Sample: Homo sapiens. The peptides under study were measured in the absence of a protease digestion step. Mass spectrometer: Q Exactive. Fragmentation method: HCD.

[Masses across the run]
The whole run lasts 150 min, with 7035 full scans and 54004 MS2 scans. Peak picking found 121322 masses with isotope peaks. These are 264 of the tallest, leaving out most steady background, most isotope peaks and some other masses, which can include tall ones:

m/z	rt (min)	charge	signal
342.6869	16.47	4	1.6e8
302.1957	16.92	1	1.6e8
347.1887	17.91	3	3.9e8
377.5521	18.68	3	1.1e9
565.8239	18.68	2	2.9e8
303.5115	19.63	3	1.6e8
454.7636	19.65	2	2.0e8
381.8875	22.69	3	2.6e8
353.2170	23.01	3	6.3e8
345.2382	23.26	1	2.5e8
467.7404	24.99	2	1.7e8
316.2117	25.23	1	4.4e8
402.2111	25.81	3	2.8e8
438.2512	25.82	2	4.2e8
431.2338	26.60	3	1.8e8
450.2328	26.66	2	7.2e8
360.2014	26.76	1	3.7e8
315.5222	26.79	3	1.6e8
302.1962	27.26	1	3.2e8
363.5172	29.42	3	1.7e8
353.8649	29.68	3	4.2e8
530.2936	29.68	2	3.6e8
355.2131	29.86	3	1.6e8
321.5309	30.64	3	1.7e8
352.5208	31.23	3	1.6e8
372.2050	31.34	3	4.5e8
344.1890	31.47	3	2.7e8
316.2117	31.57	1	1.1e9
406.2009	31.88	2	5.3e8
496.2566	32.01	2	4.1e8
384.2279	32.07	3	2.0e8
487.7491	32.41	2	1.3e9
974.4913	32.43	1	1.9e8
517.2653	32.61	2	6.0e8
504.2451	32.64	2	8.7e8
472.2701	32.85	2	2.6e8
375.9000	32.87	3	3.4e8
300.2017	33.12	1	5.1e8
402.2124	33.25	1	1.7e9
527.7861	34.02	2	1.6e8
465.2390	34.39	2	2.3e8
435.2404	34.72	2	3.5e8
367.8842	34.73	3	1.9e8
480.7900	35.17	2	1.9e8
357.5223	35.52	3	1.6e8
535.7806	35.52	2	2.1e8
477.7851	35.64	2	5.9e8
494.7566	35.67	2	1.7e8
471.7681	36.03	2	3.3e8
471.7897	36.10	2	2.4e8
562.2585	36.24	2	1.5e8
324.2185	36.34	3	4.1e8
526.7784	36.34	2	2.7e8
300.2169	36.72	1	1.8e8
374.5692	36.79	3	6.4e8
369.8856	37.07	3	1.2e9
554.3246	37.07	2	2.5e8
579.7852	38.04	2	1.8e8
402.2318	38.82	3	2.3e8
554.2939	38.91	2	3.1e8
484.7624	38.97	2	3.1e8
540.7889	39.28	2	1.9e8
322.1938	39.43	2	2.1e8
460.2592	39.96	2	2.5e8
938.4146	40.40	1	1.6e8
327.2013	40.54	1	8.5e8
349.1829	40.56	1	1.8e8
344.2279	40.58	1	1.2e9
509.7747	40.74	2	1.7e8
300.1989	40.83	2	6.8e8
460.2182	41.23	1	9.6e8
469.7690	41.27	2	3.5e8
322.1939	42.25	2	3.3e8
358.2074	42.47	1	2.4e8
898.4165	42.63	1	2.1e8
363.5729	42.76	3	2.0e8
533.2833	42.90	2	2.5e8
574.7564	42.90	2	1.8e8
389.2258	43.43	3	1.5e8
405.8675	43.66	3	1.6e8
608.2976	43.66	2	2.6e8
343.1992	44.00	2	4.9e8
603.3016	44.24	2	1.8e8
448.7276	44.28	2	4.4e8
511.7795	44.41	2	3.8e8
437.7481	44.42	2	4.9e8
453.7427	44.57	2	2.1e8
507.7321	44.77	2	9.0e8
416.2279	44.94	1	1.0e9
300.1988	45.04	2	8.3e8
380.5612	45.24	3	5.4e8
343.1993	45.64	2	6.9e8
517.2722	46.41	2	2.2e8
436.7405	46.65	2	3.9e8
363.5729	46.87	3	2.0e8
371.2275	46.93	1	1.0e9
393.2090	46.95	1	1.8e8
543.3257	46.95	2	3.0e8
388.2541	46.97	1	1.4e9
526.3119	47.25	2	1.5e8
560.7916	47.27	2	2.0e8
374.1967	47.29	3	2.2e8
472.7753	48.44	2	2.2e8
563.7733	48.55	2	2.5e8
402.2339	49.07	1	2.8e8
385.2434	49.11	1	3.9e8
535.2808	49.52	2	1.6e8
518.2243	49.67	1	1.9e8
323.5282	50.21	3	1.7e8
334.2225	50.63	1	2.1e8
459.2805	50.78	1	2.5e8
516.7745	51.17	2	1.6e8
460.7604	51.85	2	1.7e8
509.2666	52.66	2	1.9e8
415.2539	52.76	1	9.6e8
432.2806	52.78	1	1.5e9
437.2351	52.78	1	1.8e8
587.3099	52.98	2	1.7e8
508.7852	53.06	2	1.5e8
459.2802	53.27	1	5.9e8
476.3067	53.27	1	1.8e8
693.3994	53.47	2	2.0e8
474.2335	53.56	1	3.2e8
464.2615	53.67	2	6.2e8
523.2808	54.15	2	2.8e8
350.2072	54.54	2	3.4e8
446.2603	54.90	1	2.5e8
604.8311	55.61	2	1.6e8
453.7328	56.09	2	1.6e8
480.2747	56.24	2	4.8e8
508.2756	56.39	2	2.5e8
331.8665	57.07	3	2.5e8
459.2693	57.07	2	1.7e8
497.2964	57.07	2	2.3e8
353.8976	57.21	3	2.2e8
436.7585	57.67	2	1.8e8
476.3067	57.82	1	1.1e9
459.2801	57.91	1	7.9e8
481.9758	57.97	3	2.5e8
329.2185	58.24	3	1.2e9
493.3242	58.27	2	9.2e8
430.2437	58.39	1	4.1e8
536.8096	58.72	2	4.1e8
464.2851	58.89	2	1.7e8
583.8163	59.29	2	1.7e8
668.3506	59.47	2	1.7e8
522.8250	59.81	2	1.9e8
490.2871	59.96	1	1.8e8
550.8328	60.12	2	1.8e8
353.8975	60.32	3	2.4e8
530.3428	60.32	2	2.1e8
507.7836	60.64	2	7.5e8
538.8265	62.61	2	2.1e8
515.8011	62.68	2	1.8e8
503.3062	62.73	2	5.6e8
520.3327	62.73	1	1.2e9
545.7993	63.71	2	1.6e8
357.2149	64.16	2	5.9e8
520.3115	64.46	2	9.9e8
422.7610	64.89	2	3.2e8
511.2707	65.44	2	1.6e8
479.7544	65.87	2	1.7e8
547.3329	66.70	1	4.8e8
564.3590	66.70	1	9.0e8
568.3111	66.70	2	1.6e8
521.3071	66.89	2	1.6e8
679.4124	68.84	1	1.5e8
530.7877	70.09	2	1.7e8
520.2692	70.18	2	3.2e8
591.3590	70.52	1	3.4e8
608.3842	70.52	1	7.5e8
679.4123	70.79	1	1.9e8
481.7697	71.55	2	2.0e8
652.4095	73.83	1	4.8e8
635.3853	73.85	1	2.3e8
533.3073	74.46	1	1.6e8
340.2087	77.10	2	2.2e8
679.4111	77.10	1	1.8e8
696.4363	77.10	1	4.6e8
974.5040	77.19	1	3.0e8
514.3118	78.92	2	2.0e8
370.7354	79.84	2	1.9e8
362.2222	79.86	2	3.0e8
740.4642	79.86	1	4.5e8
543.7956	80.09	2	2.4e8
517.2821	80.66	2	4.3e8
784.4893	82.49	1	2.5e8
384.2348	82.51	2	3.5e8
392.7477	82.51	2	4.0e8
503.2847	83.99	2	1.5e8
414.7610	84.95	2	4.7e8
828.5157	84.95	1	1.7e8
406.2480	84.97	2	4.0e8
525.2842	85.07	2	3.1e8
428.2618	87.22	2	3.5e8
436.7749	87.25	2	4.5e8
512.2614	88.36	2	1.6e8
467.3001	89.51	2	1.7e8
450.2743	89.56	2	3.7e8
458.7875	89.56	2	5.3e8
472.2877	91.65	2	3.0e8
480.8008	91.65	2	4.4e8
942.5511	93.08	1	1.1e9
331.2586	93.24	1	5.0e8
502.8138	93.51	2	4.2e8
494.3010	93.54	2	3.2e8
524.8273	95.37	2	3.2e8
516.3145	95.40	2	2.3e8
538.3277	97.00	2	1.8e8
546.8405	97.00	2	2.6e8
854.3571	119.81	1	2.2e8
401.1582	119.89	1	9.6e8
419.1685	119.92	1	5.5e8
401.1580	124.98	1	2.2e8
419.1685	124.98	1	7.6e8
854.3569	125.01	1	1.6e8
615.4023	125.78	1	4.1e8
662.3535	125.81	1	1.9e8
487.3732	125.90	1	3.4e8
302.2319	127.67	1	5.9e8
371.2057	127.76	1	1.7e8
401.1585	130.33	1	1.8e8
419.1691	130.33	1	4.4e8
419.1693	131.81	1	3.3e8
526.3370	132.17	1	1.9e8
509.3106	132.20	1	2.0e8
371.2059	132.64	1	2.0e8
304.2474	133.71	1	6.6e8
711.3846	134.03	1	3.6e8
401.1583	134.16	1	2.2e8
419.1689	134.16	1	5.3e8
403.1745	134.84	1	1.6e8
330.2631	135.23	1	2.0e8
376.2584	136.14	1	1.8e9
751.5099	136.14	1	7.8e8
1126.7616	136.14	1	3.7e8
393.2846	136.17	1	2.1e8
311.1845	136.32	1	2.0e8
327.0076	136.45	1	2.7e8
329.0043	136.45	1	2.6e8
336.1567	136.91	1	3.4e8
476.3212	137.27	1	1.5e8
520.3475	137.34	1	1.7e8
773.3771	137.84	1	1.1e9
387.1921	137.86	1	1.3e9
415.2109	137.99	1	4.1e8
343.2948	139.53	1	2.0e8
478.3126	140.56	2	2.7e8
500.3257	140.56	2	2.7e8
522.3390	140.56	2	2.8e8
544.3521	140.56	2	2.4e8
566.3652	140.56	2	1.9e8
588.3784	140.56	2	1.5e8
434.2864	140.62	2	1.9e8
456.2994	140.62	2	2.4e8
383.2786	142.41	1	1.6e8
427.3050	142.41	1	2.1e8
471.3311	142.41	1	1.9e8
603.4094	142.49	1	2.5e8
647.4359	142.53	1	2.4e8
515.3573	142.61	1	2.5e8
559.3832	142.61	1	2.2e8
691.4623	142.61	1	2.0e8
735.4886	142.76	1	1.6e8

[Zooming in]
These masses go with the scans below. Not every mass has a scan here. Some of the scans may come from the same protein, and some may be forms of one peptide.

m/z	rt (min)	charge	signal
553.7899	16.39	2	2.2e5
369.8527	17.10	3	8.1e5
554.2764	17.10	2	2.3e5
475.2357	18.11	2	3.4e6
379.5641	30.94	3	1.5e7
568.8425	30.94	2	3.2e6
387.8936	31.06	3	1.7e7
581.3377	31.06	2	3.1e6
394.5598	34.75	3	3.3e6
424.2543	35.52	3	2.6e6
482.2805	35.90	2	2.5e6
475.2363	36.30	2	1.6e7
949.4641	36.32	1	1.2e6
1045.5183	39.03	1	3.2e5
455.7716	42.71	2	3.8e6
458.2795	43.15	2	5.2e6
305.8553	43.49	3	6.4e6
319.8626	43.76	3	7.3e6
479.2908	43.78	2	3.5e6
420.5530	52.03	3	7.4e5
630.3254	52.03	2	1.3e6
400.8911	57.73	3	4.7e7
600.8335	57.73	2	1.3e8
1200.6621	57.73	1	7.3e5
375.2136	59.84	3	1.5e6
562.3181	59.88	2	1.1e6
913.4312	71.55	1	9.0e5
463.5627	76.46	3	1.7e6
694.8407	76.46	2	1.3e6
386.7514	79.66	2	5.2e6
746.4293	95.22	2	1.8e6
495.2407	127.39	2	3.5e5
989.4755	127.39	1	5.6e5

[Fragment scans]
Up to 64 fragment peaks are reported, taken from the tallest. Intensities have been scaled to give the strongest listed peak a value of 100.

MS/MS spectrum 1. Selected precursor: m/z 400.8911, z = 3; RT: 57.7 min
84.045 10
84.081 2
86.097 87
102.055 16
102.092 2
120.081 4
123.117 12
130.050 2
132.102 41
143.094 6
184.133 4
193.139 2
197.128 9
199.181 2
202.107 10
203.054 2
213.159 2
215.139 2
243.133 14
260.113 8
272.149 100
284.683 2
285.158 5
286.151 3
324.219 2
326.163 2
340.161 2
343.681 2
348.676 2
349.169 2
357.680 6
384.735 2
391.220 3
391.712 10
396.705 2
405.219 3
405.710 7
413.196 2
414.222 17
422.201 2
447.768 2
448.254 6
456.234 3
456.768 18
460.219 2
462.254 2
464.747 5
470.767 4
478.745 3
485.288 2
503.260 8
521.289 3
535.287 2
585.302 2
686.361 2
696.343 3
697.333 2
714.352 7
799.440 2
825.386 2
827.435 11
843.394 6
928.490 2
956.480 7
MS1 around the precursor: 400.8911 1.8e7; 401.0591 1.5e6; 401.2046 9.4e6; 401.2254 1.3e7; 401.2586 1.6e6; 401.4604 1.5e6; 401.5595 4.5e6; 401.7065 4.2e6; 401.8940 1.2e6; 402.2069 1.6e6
First choice: REKGNEILEL
Est. probability: 95%
Not ruled out: none in contention
From: Nucleoprotein TPR (TPR, P12270)
Ion assignments: 84.045 is imm E-18, 84.081 is imm K-17, 86.097 is imm L/I, 102.055 is imm E, 132.102 is y1, 243.133 is y2-18, 286.151 is b2, 348.676 is b6-18^2+, 349.169 is b6-17^2+, 357.680 is b6^2+, 405.219 is b7-18^2+, 405.710 is b7-17^2+, 414.222 is b7^2+, 462.254 is b8-17^2+, 470.767 is b8^2+, 535.287 is b9^2+, 686.361 is a6, 696.343 is b6-18, 697.333 is b6-17, 714.352 is b6, 799.440 is a7, 827.435 is b7

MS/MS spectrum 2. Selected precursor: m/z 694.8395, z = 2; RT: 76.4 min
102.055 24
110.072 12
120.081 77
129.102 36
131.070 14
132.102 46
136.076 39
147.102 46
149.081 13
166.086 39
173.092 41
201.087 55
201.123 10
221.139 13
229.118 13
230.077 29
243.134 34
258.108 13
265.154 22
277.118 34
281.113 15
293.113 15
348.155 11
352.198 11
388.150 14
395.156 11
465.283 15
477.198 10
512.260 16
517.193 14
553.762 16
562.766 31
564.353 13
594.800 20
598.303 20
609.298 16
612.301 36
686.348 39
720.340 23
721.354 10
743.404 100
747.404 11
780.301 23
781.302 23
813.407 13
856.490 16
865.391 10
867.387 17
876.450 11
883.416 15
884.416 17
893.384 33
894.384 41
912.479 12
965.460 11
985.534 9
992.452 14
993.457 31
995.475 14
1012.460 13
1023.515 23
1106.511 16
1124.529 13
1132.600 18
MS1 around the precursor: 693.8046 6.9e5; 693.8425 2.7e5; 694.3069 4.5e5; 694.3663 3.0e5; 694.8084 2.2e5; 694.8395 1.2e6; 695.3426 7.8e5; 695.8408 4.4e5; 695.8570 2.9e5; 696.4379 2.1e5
First choice: AEFEKDFKEVF
Est. probability: 99%
Not ruled out: none in contention
From: Nuclear body protein SP140-like protein (SP140L, Q9H930)
Ion assignments: 102.055 is imm E, 120.081 is imm F, 166.086 is y1, 173.092 is a2, 201.087 is b2, 265.154 is y2, 348.155 is b3, 477.198 is b4, 512.260 is y8-18^2+, 553.762 is b9-18^2+, 562.766 is b9^2+, 594.800 is y9^2+, 612.301 is b10^2+, 867.387 is b7, 912.479 is y7, 995.475 is b8, 1023.515 is y8-18, 1106.511 is b9-18, 1124.529 is b9

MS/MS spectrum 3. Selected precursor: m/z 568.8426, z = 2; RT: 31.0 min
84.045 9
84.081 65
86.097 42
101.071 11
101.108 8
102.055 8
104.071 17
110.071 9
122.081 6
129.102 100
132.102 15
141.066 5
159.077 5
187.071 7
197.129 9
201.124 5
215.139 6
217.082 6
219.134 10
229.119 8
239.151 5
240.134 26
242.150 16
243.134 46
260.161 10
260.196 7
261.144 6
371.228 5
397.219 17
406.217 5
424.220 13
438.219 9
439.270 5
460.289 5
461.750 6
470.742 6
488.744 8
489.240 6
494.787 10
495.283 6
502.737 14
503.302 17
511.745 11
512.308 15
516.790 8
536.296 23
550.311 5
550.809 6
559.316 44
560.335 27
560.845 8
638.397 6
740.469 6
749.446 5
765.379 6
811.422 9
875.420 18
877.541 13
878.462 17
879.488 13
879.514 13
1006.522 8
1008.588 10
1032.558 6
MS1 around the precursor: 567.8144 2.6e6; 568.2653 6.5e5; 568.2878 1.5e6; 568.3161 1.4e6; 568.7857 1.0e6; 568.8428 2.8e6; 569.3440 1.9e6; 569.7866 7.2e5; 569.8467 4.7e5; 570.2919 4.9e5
First choice: KELQKIHQL
Est. probability: 99%
Not ruled out: none in contention
From: A-kinase anchor protein 9 (AKAP9, Q99996)
Ion assignments: 84.045 is imm E-18, 84.081 is imm K-17, 86.097 is imm L/I, 101.071 is imm Q, 101.108 is a1, 102.055 is imm E, 110.071 is imm H, 132.102 is y1, 240.134 is b2-18, 242.150 is y2-18, 243.134 is y2-17, 260.161 is y2, 371.228 is b3, 397.219 is y3, 439.270 is b7^2+, 494.787 is b8-17^2+, 503.302 is b8^2+, 560.335 is p-17^2+, 638.397 is y5, 740.469 is b6, 877.541 is b7, 1008.588 is y8

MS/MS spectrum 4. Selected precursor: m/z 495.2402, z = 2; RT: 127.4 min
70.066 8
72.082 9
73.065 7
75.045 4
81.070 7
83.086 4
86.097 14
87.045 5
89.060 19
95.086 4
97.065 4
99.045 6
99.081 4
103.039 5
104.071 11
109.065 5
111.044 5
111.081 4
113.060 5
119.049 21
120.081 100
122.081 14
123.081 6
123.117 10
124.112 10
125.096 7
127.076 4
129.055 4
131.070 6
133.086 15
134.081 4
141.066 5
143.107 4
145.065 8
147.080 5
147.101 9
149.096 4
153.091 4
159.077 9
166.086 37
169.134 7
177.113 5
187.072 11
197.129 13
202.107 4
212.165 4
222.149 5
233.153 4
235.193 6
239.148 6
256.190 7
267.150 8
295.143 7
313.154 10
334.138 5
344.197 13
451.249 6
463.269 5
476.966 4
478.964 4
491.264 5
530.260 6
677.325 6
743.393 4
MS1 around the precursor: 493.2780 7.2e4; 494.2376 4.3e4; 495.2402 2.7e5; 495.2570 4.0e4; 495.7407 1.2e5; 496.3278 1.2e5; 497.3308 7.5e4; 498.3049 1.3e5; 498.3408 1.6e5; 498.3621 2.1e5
First choice: GEFPVFFF
Est. probability: 99%
Not ruled out: none in contention
From: Histone-lysine N-methyltransferase NSD2 (NSD2, O96028)
Ion assignments: 70.066 is imm P, 72.082 is imm V, 120.081 is imm F, 159.077 is a2, 166.086 is y1, 187.072 is b2, 295.143 is y2-18, 313.154 is y2, 334.138 is b3, 344.197 is int. FPV, 491.264 is int. FPVF, 530.260 is b5, 677.325 is b6

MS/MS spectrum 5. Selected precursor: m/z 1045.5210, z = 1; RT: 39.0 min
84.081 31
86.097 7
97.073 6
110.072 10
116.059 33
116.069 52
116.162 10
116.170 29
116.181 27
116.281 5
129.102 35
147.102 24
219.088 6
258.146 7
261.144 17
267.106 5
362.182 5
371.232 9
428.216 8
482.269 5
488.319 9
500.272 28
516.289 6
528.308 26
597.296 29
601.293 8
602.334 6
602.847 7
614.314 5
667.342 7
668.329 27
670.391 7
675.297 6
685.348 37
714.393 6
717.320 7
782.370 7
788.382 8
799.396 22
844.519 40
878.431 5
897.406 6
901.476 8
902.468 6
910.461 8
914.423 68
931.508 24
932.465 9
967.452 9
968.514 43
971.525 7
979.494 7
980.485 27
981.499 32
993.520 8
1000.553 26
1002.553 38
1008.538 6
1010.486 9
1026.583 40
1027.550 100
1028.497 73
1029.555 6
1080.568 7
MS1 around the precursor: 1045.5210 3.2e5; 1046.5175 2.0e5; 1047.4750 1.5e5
First choice: KELENANDL
Est. probability: 99%
Not ruled out: none in contention
From: Nucleoprotein TPR (TPR, P12270)
Ion assignments: 84.081 is imm K-17, 86.097 is imm L/I, 258.146 is b2, 371.232 is b3, 428.216 is int. LENA, 482.269 is b4-18, 500.272 is b4, 597.296 is b5-17, 614.314 is b5, 667.342 is b6-18, 668.329 is b6-17, 675.297 is y6, 685.348 is b6, 782.370 is b7-17, 788.382 is y7, 799.396 is b7, 897.406 is b8-17, 914.423 is b8, 1028.497 is p-17

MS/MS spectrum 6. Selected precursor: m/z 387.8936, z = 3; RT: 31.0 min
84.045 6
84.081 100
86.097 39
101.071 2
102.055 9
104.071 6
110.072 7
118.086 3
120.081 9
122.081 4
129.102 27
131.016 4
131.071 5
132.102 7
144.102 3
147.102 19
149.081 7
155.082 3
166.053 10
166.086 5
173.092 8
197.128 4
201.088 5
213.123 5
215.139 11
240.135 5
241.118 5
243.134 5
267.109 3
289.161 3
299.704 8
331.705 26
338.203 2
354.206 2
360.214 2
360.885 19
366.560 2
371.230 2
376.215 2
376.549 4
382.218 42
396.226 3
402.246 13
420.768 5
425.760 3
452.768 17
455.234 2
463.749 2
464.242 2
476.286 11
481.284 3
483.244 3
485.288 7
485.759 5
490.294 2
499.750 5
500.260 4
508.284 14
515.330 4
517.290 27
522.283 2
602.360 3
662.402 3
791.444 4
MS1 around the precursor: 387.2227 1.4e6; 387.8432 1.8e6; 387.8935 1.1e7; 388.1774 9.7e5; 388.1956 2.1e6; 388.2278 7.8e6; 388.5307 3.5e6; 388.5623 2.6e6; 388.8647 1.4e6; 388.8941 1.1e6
First choice: KELEVRKLM[Oxidation]
Est. probability: 99%
Not ruled out: none in contention
From: NADH dehydrogenase [ubiquinone] 1 beta subcomplex subunit 5, mitochondrial (NDUFB5, O43674)
Ion assignments: 84.045 is imm E-18, 84.081 is imm K-17, 86.097 is imm L/I, 102.055 is imm E, 166.053 is y1, 215.139 is y2-64, 240.135 is b2-18, 241.118 is b2-17, 299.704 is y5-64^2+, 331.705 is y5^2+, 354.206 is b3-17, 366.560 is p-64^3+, 371.230 is b3, 382.218 is p-17^3+, 396.226 is y6^2+, 420.768 is y7-64^2+, 452.768 is y7^2+, 483.244 is b4-17, 485.288 is y8-64^2+, 508.284 is y8-18^2+, 517.290 is y8^2+, 662.402 is y5, 791.444 is y6

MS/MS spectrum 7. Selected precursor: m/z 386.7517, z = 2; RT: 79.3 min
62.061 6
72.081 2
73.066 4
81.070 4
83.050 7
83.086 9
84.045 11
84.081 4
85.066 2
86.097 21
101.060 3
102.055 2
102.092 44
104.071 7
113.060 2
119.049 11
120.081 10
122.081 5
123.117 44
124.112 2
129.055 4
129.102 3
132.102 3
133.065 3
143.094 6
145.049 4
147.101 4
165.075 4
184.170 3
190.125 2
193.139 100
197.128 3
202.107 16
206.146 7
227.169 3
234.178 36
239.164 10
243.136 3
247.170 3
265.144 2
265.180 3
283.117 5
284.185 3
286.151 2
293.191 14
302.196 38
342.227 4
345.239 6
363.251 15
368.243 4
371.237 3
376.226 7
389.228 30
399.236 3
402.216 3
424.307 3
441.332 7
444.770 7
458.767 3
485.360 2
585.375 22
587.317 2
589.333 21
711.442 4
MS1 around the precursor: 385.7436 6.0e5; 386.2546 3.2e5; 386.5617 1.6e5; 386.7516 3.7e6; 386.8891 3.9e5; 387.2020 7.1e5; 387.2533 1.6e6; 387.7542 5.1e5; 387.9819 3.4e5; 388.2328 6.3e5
First choice: no confident match

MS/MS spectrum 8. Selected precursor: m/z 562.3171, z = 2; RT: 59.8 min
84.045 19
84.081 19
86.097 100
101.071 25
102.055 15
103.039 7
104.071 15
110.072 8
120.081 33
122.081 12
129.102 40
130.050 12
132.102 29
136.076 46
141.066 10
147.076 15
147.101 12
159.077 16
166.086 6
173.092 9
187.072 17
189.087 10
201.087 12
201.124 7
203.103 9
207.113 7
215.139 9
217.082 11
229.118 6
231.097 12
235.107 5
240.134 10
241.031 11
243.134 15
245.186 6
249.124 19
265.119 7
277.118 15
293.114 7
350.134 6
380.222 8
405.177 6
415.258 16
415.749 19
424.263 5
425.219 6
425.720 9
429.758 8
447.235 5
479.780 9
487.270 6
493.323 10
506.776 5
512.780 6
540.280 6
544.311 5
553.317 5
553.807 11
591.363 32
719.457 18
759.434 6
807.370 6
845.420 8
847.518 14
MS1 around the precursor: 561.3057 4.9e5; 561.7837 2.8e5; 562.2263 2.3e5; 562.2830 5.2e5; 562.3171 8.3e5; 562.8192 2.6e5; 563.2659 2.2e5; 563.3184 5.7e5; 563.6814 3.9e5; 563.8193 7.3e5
First choice: FEQKGFRLV
Est. probability: 99%
Not ruled out: none in contention
From: Putative nucleoside diphosphate kinase (NME2P1, O60361) (or a close relative)
Ion assignments: 84.045 is imm E-18, 84.081 is imm K-17, 86.097 is imm L/I, 101.071 is imm Q, 102.055 is imm E, 120.081 is imm F, 249.124 is a2, 277.118 is b2, 405.177 is b3, 415.749 is y7-17^2+, 424.263 is y7^2+, 447.235 is b7^2+, 479.780 is y8-18^2+, 553.317 is p-18^2+, 553.807 is p-17^2+, 591.363 is y5, 719.457 is y6, 847.518 is y7

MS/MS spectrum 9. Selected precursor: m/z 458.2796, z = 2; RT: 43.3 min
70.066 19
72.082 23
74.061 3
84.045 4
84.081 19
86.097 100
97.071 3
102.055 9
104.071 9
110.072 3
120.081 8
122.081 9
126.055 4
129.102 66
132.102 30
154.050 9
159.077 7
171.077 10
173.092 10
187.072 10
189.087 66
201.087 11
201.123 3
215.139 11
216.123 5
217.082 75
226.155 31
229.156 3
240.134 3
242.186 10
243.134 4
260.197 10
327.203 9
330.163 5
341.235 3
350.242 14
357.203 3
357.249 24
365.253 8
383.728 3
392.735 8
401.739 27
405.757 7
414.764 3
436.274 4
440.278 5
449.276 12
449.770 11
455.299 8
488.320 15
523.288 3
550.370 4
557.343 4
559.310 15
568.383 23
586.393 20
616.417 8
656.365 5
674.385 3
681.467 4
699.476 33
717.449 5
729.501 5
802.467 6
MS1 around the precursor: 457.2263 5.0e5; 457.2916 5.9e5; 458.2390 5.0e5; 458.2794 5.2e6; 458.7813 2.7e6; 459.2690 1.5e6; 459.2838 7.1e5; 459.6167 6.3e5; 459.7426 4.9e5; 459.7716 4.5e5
First choice: SELKTPKL
Est. probability: 99%
Not ruled out: none in contention
From: Intermembrane lipid transfer protein VPS13C (VPS13C, Q709C8)
Ion assignments: 70.066 is imm P, 74.061 is imm T, 84.045 is imm E-18, 84.081 is imm K-17, 86.097 is imm L/I, 102.055 is imm E, 132.102 is y1, 189.087 is a2, 215.139 is int. EL-28, 217.082 is b2, 226.155 is int. PK, 242.186 is y2-18, 243.134 is int. EL, 260.197 is y2, 327.203 is int. KTP, 330.163 is b3, 341.235 is y6-18^2+, 350.242 is y6^2+, 357.249 is y3, 383.728 is b7-18^2+, 392.735 is b7^2+, 405.757 is y7-18^2+, 414.764 is y7^2+, 449.276 is p-18^2+, 449.770 is p-17^2+, 455.299 is int. KTPK, 559.310 is b5, 568.383 is y5-18, 586.393 is y5, 656.365 is b6, 681.467 is y6-18, 699.476 is y6

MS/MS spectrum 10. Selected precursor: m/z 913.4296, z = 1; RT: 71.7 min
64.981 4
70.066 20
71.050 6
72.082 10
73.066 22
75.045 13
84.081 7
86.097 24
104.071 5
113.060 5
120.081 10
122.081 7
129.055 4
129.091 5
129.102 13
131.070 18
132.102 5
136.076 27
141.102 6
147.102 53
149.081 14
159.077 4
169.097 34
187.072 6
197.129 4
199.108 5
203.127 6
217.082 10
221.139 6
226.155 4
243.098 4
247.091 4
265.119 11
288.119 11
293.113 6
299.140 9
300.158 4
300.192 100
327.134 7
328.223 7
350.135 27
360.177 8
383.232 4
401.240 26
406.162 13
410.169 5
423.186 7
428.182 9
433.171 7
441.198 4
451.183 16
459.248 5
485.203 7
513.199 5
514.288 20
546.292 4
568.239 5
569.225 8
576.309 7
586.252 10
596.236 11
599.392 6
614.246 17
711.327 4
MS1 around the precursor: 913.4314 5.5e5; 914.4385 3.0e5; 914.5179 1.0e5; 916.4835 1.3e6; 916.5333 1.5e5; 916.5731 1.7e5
First choice: GEYYTPAL
Est. probability: 95%
Not ruled out: none in contention
From: A-kinase anchor protein 9 (AKAP9, Q99996)
Ion assignments: 70.066 is imm P, 86.097 is imm L/I, 132.102 is y1, 136.076 is imm Y, 159.077 is a2, 187.072 is b2, 300.192 is y3, 350.135 is b3, 383.232 is y4-18, 401.240 is y4, 410.169 is int. YYT-18, 428.182 is int. YYT, 485.203 is a4, 513.199 is b4, 546.292 is y5-18, 586.252 is a5, 596.236 is b5-18, 614.246 is b5

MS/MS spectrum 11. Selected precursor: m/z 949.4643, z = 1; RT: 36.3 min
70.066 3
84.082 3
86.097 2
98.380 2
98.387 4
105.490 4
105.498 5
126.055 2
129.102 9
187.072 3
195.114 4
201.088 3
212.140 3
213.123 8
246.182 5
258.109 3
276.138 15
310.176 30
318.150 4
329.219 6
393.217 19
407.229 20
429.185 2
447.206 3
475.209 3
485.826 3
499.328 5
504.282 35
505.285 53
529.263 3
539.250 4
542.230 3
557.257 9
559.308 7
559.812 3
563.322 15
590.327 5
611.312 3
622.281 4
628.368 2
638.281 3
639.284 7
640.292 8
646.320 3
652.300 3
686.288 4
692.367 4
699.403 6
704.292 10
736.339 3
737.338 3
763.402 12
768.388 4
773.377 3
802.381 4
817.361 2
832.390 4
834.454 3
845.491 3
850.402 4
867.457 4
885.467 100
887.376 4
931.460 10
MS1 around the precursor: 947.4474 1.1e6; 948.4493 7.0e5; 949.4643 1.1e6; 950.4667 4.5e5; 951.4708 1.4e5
First choice: GEAEGLM[Oxidation]KV
Est. probability: 99%
Not ruled out: none in contention
From: Solute carrier family 38 member 10 (SLC38A10, Q9HBR0)
Ion assignments: 84.082 is imm K-17, 86.097 is imm L/I, 187.072 is b2, 246.182 is y2, 258.109 is b3, 329.219 is y3-64, 393.217 is y3, 499.328 is y5-64, 529.263 is a6, 539.250 is b6-18, 557.257 is b6, 563.322 is y5, 628.368 is y6-64, 640.292 is b7-64, 686.288 is b7-18, 692.367 is y6, 699.403 is y7-64, 704.292 is b7, 763.402 is y7, 768.388 is b8-64, 832.390 is b8, 885.467 is p-64, 931.460 is p-18

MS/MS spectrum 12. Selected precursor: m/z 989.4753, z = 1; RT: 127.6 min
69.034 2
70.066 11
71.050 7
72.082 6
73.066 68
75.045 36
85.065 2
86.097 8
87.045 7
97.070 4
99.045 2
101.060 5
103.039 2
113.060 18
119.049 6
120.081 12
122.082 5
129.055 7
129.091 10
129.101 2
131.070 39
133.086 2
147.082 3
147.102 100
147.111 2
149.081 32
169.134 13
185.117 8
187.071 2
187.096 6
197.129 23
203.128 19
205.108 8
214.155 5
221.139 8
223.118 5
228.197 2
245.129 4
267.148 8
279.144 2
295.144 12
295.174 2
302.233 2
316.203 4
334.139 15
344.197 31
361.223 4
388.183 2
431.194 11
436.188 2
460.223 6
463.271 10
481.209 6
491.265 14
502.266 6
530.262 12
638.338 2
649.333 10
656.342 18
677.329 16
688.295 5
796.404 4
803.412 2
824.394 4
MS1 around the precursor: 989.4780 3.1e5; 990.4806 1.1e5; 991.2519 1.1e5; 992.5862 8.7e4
Same neutral mass as scan 4, in a different charge state and at about the same time. The peaks in common include scan 4's b2, b3, b5 and b6.
First choice: GEFPVFFF
Est. probability: 99%
Not ruled out: none in contention
From: Histone-lysine N-methyltransferase NSD2 (NSD2, O96028)
Ion assignments: 70.066 is imm P, 72.082 is imm V, 120.081 is imm F, 187.071 is b2, 295.144 is y2-18, 334.139 is b3, 431.194 is b4, 460.223 is y3, 502.266 is a5, 530.262 is b5, 649.333 is a6, 656.342 is y5, 677.329 is b6, 796.404 is a7, 803.412 is y6, 824.394 is b7

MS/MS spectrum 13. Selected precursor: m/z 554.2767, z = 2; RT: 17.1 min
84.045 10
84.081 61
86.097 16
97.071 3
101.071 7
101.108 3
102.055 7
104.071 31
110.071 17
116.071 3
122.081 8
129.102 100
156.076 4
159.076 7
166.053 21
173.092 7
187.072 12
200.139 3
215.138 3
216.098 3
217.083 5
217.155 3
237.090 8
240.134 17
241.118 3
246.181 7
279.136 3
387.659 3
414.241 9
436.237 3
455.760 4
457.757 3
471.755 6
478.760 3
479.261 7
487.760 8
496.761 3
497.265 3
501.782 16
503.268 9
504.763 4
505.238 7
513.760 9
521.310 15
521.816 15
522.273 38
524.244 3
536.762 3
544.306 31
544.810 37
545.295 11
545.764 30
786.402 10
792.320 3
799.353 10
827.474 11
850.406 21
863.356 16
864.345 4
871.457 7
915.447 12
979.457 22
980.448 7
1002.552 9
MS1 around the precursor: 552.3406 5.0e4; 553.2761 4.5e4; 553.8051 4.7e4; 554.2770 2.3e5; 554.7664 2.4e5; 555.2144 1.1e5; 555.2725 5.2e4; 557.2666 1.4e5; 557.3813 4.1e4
First choice: KESERLQAM[Oxidation]
Est. probability: 99%
Not ruled out: none in contention
From: Forkhead box protein P4 (FOXP4, Q8IVH2)
Ion assignments: 84.045 is imm E-18, 84.081 is imm K-17, 86.097 is imm L/I, 101.071 is imm Q, 101.108 is a1, 102.055 is imm E, 166.053 is y1, 173.092 is y2-64, 237.090 is y2, 240.134 is b2-18, 241.118 is b2-17, 436.237 is b7^2+, 471.755 is b8^2+, 545.764 is p-17^2+, 850.406 is y7, 871.457 is b7, 915.447 is y8-64, 979.457 is y8

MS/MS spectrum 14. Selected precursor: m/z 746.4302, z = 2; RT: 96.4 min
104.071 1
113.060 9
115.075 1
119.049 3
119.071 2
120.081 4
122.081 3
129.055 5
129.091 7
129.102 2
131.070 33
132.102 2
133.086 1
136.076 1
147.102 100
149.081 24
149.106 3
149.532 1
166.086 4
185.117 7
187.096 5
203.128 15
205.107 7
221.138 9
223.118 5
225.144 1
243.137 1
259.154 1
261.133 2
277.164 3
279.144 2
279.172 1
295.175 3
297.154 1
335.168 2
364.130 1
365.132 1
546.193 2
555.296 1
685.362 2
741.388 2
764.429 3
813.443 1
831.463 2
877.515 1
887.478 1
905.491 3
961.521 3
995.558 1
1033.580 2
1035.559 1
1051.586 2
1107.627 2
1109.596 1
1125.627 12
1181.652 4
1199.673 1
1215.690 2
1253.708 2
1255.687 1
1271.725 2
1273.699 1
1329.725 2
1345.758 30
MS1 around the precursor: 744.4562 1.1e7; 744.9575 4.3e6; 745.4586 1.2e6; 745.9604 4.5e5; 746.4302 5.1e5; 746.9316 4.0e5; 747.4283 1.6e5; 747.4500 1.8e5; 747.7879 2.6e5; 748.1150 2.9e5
First choice: no reliable match

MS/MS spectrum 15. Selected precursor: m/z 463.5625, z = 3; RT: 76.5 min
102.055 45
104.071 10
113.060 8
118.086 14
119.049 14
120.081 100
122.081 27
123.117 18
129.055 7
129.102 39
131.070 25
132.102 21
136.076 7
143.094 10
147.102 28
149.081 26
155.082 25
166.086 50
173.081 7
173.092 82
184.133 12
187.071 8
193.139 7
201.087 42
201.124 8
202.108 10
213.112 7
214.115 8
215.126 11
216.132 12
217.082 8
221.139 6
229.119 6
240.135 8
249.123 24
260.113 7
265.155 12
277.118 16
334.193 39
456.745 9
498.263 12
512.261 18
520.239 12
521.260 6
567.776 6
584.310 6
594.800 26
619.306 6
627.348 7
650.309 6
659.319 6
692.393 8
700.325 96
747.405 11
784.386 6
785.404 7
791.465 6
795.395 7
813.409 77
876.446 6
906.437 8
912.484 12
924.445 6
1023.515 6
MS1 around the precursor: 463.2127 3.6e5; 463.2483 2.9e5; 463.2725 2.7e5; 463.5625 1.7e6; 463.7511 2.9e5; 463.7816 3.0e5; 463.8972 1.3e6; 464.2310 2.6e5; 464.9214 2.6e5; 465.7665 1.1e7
The same neutral mass as scan 2, at another charge and at about the same time. The peaks in common include scan 2's b2, y1, y2, y7 and y9^2+.
First choice: AEFEKDFKEVF
Est. probability: 99%
Not ruled out: none in contention
From: Nuclear body protein SP140-like protein (SP140L, Q9H930)
Ion assignments: 102.055 is imm E, 120.081 is imm F, 166.086 is y1, 173.092 is a2, 201.087 is b2, 265.155 is y2, 456.745 is y7^2+, 512.261 is y8-18^2+, 520.239 is int. FEKD, 594.800 is y9^2+, 659.319 is y10^2+, 784.386 is y6, 912.484 is y7, 1023.515 is y8-18

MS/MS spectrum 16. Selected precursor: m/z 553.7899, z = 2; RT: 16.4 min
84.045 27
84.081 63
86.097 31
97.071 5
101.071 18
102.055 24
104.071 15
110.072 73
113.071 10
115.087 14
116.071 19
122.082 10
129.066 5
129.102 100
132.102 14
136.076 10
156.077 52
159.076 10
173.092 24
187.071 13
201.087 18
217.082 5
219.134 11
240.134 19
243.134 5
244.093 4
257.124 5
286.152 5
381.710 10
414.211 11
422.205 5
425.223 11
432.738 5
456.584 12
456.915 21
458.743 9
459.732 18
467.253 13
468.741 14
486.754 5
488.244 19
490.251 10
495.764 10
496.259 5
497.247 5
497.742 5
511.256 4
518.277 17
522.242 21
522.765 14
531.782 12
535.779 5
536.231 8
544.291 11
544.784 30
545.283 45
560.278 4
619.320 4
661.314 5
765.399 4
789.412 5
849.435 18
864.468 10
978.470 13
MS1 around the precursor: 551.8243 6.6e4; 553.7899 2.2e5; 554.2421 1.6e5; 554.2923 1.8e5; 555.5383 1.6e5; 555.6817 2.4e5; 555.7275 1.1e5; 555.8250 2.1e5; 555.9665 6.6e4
First choice: KESNTTKGEL
Est. probability: 99%
Not ruled out: none in contention
From: Nucleoprotein TPR (TPR, P12270)
Ion assignments: 84.045 is imm E-18, 84.081 is imm K-17, 86.097 is imm L/I, 102.055 is imm E, 132.102 is y1, 240.134 is b2-18, 243.134 is y2-18, 381.710 is y7^2+, 425.223 is y8^2+, 488.244 is b9^2+, 544.784 is p-18^2+, 545.283 is p-17^2+, 560.278 is b5, 661.314 is b6, 789.412 is b7, 849.435 is y8, 978.470 is y9

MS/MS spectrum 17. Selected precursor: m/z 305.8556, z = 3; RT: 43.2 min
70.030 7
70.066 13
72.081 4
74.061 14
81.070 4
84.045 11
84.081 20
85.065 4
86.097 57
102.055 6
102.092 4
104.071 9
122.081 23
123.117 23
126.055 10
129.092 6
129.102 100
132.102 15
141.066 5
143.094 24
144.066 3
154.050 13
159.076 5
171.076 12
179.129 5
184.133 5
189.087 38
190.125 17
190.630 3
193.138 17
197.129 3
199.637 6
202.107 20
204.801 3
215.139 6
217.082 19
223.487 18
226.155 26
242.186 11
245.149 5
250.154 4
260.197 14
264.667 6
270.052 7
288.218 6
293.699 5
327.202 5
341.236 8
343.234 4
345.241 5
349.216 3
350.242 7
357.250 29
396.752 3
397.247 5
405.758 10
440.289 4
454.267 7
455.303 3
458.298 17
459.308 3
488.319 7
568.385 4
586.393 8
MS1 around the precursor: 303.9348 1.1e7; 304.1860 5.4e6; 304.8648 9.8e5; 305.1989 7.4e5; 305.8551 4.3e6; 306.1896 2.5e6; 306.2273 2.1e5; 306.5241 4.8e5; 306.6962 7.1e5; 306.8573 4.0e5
Same neutral mass as scan 9, in a different charge state and at about the same time. Shared peaks include that scan's b2, y1, y2, y3, y5 and y6^2+.
First choice: SELKTPKL
Est. probability: 99%
Not ruled out: none in contention
From: Intermembrane lipid transfer protein VPS13C (VPS13C, Q709C8)
Ion assignments: 70.066 is imm P, 74.061 is imm T, 84.045 is imm E-18, 84.081 is imm K-17, 86.097 is imm L/I, 102.055 is imm E, 132.102 is y1, 179.129 is y3^2+, 189.087 is a2, 217.082 is b2, 242.186 is y2-18, 260.197 is y2, 293.699 is y5^2+, 327.202 is int. KTP, 341.236 is y6-18^2+, 343.234 is int. LKT, 350.242 is y6^2+, 357.250 is y3, 405.758 is y7-18^2+, 440.289 is y4-18, 458.298 is y4, 568.385 is y5-18, 586.393 is y5

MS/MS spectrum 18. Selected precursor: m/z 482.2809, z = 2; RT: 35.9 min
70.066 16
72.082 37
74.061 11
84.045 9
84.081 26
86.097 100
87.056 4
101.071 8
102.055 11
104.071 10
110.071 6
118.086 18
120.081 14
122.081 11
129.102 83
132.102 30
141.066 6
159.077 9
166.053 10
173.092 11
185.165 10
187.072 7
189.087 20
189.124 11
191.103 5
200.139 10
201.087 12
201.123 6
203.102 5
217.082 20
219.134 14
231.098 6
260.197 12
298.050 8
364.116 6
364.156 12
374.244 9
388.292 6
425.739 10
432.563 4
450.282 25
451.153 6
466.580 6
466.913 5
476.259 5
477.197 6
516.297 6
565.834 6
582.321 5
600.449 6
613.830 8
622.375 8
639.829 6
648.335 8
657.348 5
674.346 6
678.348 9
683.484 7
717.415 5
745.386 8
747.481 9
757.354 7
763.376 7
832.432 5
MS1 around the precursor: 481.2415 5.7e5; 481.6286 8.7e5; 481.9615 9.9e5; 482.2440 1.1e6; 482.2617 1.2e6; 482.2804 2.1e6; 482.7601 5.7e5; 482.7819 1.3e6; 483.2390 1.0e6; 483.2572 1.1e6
First choice: SEM[Oxidation]LVKKL
Est. probability: 99%
Not ruled out: none in contention
From: Kinesin light chain 2 (KLC2, Q9H0B6)
Ion assignments: 72.082 is imm V, 84.045 is imm E-18, 84.081 is imm K-17, 86.097 is imm L/I, 102.055 is imm E, 132.102 is y1, 189.087 is a2, 217.082 is b2, 260.197 is y2, 364.116 is b3, 374.244 is y6^2+, 388.292 is y3, 450.282 is p-64^2+, 477.197 is b4, 600.449 is y5, 683.484 is y6-64, 747.481 is y6

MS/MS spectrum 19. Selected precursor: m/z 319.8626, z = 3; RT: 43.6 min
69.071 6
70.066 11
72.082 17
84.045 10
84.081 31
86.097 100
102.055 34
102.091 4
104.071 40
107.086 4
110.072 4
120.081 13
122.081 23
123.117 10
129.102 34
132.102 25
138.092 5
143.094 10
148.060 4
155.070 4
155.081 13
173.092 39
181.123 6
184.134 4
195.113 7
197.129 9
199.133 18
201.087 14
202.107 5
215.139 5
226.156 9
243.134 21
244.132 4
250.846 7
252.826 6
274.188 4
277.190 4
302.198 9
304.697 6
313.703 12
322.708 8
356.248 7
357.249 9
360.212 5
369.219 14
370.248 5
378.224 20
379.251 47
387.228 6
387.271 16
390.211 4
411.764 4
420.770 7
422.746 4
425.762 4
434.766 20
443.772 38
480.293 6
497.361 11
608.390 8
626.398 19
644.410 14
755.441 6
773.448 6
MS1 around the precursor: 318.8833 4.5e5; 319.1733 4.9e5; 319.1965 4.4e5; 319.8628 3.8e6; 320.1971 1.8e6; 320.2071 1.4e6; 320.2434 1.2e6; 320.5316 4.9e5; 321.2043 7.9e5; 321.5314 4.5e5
First choice: AELRVKEL
Est. probability: 90%
Not ruled out: none in contention
From: NADH dehydrogenase [ubiquinone] 1 beta subcomplex subunit 5, mitochondrial (NDUFB5, O43674)
Ion assignments: 72.082 is imm V, 84.045 is imm E-18, 84.081 is imm K-17, 86.097 is imm L/I, 102.055 is imm E, 132.102 is y1, 173.092 is a2, 201.087 is b2, 243.134 is y2-18, 313.703 is y5-18^2+, 322.708 is y5^2+, 370.248 is y6-18^2+, 379.251 is y6^2+, 434.766 is y7-18^2+, 443.772 is y7^2+, 626.398 is y5-18, 644.410 is y5

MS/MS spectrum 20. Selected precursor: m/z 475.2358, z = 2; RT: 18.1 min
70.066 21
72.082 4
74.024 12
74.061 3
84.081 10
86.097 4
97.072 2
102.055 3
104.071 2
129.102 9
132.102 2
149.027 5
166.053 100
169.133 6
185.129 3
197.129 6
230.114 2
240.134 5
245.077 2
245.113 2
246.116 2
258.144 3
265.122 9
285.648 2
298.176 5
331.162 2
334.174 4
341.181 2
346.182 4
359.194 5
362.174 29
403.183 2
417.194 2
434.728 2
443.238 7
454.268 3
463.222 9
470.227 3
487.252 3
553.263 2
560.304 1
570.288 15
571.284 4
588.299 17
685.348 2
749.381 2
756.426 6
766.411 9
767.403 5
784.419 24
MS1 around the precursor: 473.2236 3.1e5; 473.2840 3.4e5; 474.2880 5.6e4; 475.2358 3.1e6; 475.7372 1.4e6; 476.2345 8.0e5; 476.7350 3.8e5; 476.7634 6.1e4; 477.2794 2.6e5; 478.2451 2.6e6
First choice: KETQTPVM[Oxidation]
Est. probability: 99%
Not ruled out: none in contention
From: Cytoplasmic dynein 1 intermediate chain 2 (DYNC1I2, Q13409)
Ion assignments: 70.066 is imm P, 72.082 is imm V, 74.061 is imm T, 84.081 is imm K-17, 102.055 is imm E, 166.053 is y1, 169.133 is int. PV-28, 197.129 is int. PV, 230.114 is int. TQ, 240.134 is b2-18, 258.144 is b2, 265.122 is y2, 285.648 is b5-18^2+, 298.176 is y3-64, 331.162 is int. TQT, 334.174 is b6-18^2+, 341.181 is b3-18, 359.194 is b3, 362.174 is y3, 443.238 is p-64^2+, 463.222 is y4, 470.227 is b4-17, 487.252 is b4, 560.304 is a5, 570.288 is b5-18, 588.299 is b5, 685.348 is b6, 756.426 is a7, 766.411 is b7-18, 784.419 is b7

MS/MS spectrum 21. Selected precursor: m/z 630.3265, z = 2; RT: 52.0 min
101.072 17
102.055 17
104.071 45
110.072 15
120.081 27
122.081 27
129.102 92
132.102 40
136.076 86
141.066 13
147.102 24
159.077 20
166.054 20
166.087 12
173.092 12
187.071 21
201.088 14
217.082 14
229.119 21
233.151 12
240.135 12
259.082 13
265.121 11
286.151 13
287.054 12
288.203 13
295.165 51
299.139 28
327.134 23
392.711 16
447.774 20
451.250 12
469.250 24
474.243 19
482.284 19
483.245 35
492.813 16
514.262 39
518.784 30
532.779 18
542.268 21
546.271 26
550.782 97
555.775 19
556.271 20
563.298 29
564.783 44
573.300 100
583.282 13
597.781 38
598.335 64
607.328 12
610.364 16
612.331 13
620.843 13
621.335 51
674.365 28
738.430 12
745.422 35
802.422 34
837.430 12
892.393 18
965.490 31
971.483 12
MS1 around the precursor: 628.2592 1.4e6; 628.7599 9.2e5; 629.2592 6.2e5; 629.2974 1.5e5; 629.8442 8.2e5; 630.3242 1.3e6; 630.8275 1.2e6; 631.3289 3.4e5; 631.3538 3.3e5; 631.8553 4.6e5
First choice: REM[Oxidation]LKQYYI
Est. probability: 99%
Not ruled out: none in contention
From: Cytochrome b5 type B (CYB5B, O43169)
Ion assignments: 101.072 is imm Q, 102.055 is imm E, 132.102 is y1, 136.076 is imm Y, 286.151 is b2, 295.165 is y2, 392.711 is b6-18^2+, 474.243 is b7-18^2+, 483.245 is b7^2+, 546.271 is b4, 555.775 is b8-18^2+, 556.271 is b8-17^2+, 564.783 is b8^2+, 610.364 is b5-64, 674.365 is b5, 738.430 is b6-64, 802.422 is b6, 965.490 is b7

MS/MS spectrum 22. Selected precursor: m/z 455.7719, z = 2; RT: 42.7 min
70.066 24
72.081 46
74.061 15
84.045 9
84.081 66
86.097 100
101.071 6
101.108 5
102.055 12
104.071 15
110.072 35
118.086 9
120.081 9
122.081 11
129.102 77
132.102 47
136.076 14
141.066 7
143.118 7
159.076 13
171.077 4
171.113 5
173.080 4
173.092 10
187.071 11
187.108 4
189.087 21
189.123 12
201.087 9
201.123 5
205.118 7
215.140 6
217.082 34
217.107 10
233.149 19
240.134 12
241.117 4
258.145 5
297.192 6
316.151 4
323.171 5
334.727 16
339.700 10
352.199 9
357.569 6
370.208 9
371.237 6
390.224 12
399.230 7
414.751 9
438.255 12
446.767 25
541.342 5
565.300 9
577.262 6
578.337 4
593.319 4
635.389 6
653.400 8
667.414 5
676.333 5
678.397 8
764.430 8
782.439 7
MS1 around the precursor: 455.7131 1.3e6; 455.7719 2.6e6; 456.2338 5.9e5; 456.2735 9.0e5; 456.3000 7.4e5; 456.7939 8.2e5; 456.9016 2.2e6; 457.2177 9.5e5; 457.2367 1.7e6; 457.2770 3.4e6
First choice: KEGIIHTL
Est. probability: 99%
Not ruled out: none in contention
From: Fas apoptotic inhibitory molecule 1 (FAIM, Q9NVQ4)
Ion assignments: 74.061 is imm T, 84.045 is imm E-18, 84.081 is imm K-17, 86.097 is imm L/I, 101.108 is a1, 102.055 is imm E, 110.072 is imm H, 132.102 is y1, 215.140 is y2-18, 233.149 is y2, 240.134 is b2-18, 241.117 is b2-17, 258.145 is b2, 339.700 is b6^2+, 352.199 is y3-18, 370.208 is y3, 390.224 is b7^2+, 446.767 is p-18^2+, 635.389 is y6-18, 653.400 is y6, 678.397 is b6, 764.430 is y7-18, 782.439 is y7

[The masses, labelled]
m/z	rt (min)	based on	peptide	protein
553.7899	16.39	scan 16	KESNTTKGEL	TPR
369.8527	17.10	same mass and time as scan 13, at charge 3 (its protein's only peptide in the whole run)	KESERLQAM[Oxidation]	FOXP4 (rests on one peptide)
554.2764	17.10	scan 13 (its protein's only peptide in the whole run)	KESERLQAM[Oxidation]	FOXP4 (rests on one peptide)
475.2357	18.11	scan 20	KETQTPVM[Oxidation]	DYNC1I2
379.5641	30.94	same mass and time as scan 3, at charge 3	KELQKIHQL	AKAP9
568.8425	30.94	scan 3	KELQKIHQL	AKAP9
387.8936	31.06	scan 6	KELEVRKLM[Oxidation]	NDUFB5
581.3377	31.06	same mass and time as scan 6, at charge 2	KELEVRKLM[Oxidation]	NDUFB5
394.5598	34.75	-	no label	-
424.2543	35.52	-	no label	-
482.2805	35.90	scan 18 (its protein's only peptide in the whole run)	SEM[Oxidation]LVKKL	KLC2 (rests on one peptide)
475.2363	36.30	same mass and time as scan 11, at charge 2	GEAEGLM[Oxidation]KV	SLC38A10
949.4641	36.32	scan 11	GEAEGLM[Oxidation]KV	SLC38A10
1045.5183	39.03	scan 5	KELENANDL	TPR
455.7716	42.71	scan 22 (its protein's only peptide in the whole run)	KEGIIHTL	FAIM (rests on one peptide)
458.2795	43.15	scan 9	SELKTPKL	VPS13C
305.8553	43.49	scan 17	SELKTPKL	VPS13C
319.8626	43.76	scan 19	AELRVKEL	NDUFB5
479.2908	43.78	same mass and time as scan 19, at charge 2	AELRVKEL	NDUFB5
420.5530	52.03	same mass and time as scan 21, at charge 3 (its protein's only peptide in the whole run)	REM[Oxidation]LKQYYI	CYB5B (rests on one peptide)
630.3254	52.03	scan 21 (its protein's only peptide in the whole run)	REM[Oxidation]LKQYYI	CYB5B (rests on one peptide)
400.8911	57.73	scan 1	REKGNEILEL	TPR
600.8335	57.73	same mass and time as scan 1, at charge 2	REKGNEILEL	TPR
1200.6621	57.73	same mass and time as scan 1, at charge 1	REKGNEILEL	TPR
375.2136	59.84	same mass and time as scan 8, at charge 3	FEQKGFRLV	NME2P1 (or a close relative)
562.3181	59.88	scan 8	FEQKGFRLV	NME2P1 (or a close relative)
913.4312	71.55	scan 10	GEYYTPAL	AKAP9
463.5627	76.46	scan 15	AEFEKDFKEVF	SP140L
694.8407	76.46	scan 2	AEFEKDFKEVF	SP140L
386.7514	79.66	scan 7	no label	-
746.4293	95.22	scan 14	no label	-
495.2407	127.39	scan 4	GEFPVFFF	NSD2
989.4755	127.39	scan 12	GEFPVFFF	NSD2

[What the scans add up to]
- Scans 1, 5 and 16: 3 peptides of Nucleoprotein TPR (TPR, P12270). These scans cover residues 153-162, 213-222 and 351-359 of its 2363 residues.
- Scans 3 and 10: 2 peptides of A-kinase anchor protein 9 (AKAP9, Q99996). These scans cover residues 1159-1167 and 1211-1218 of its 3907 residues.
- Scans 6 and 19: 2 peptides of NADH dehydrogenase [ubiquinone] 1 beta subcomplex subunit 5, mitochondrial (NDUFB5, O43674). These scans cover residues 147-160 of its 189 residues.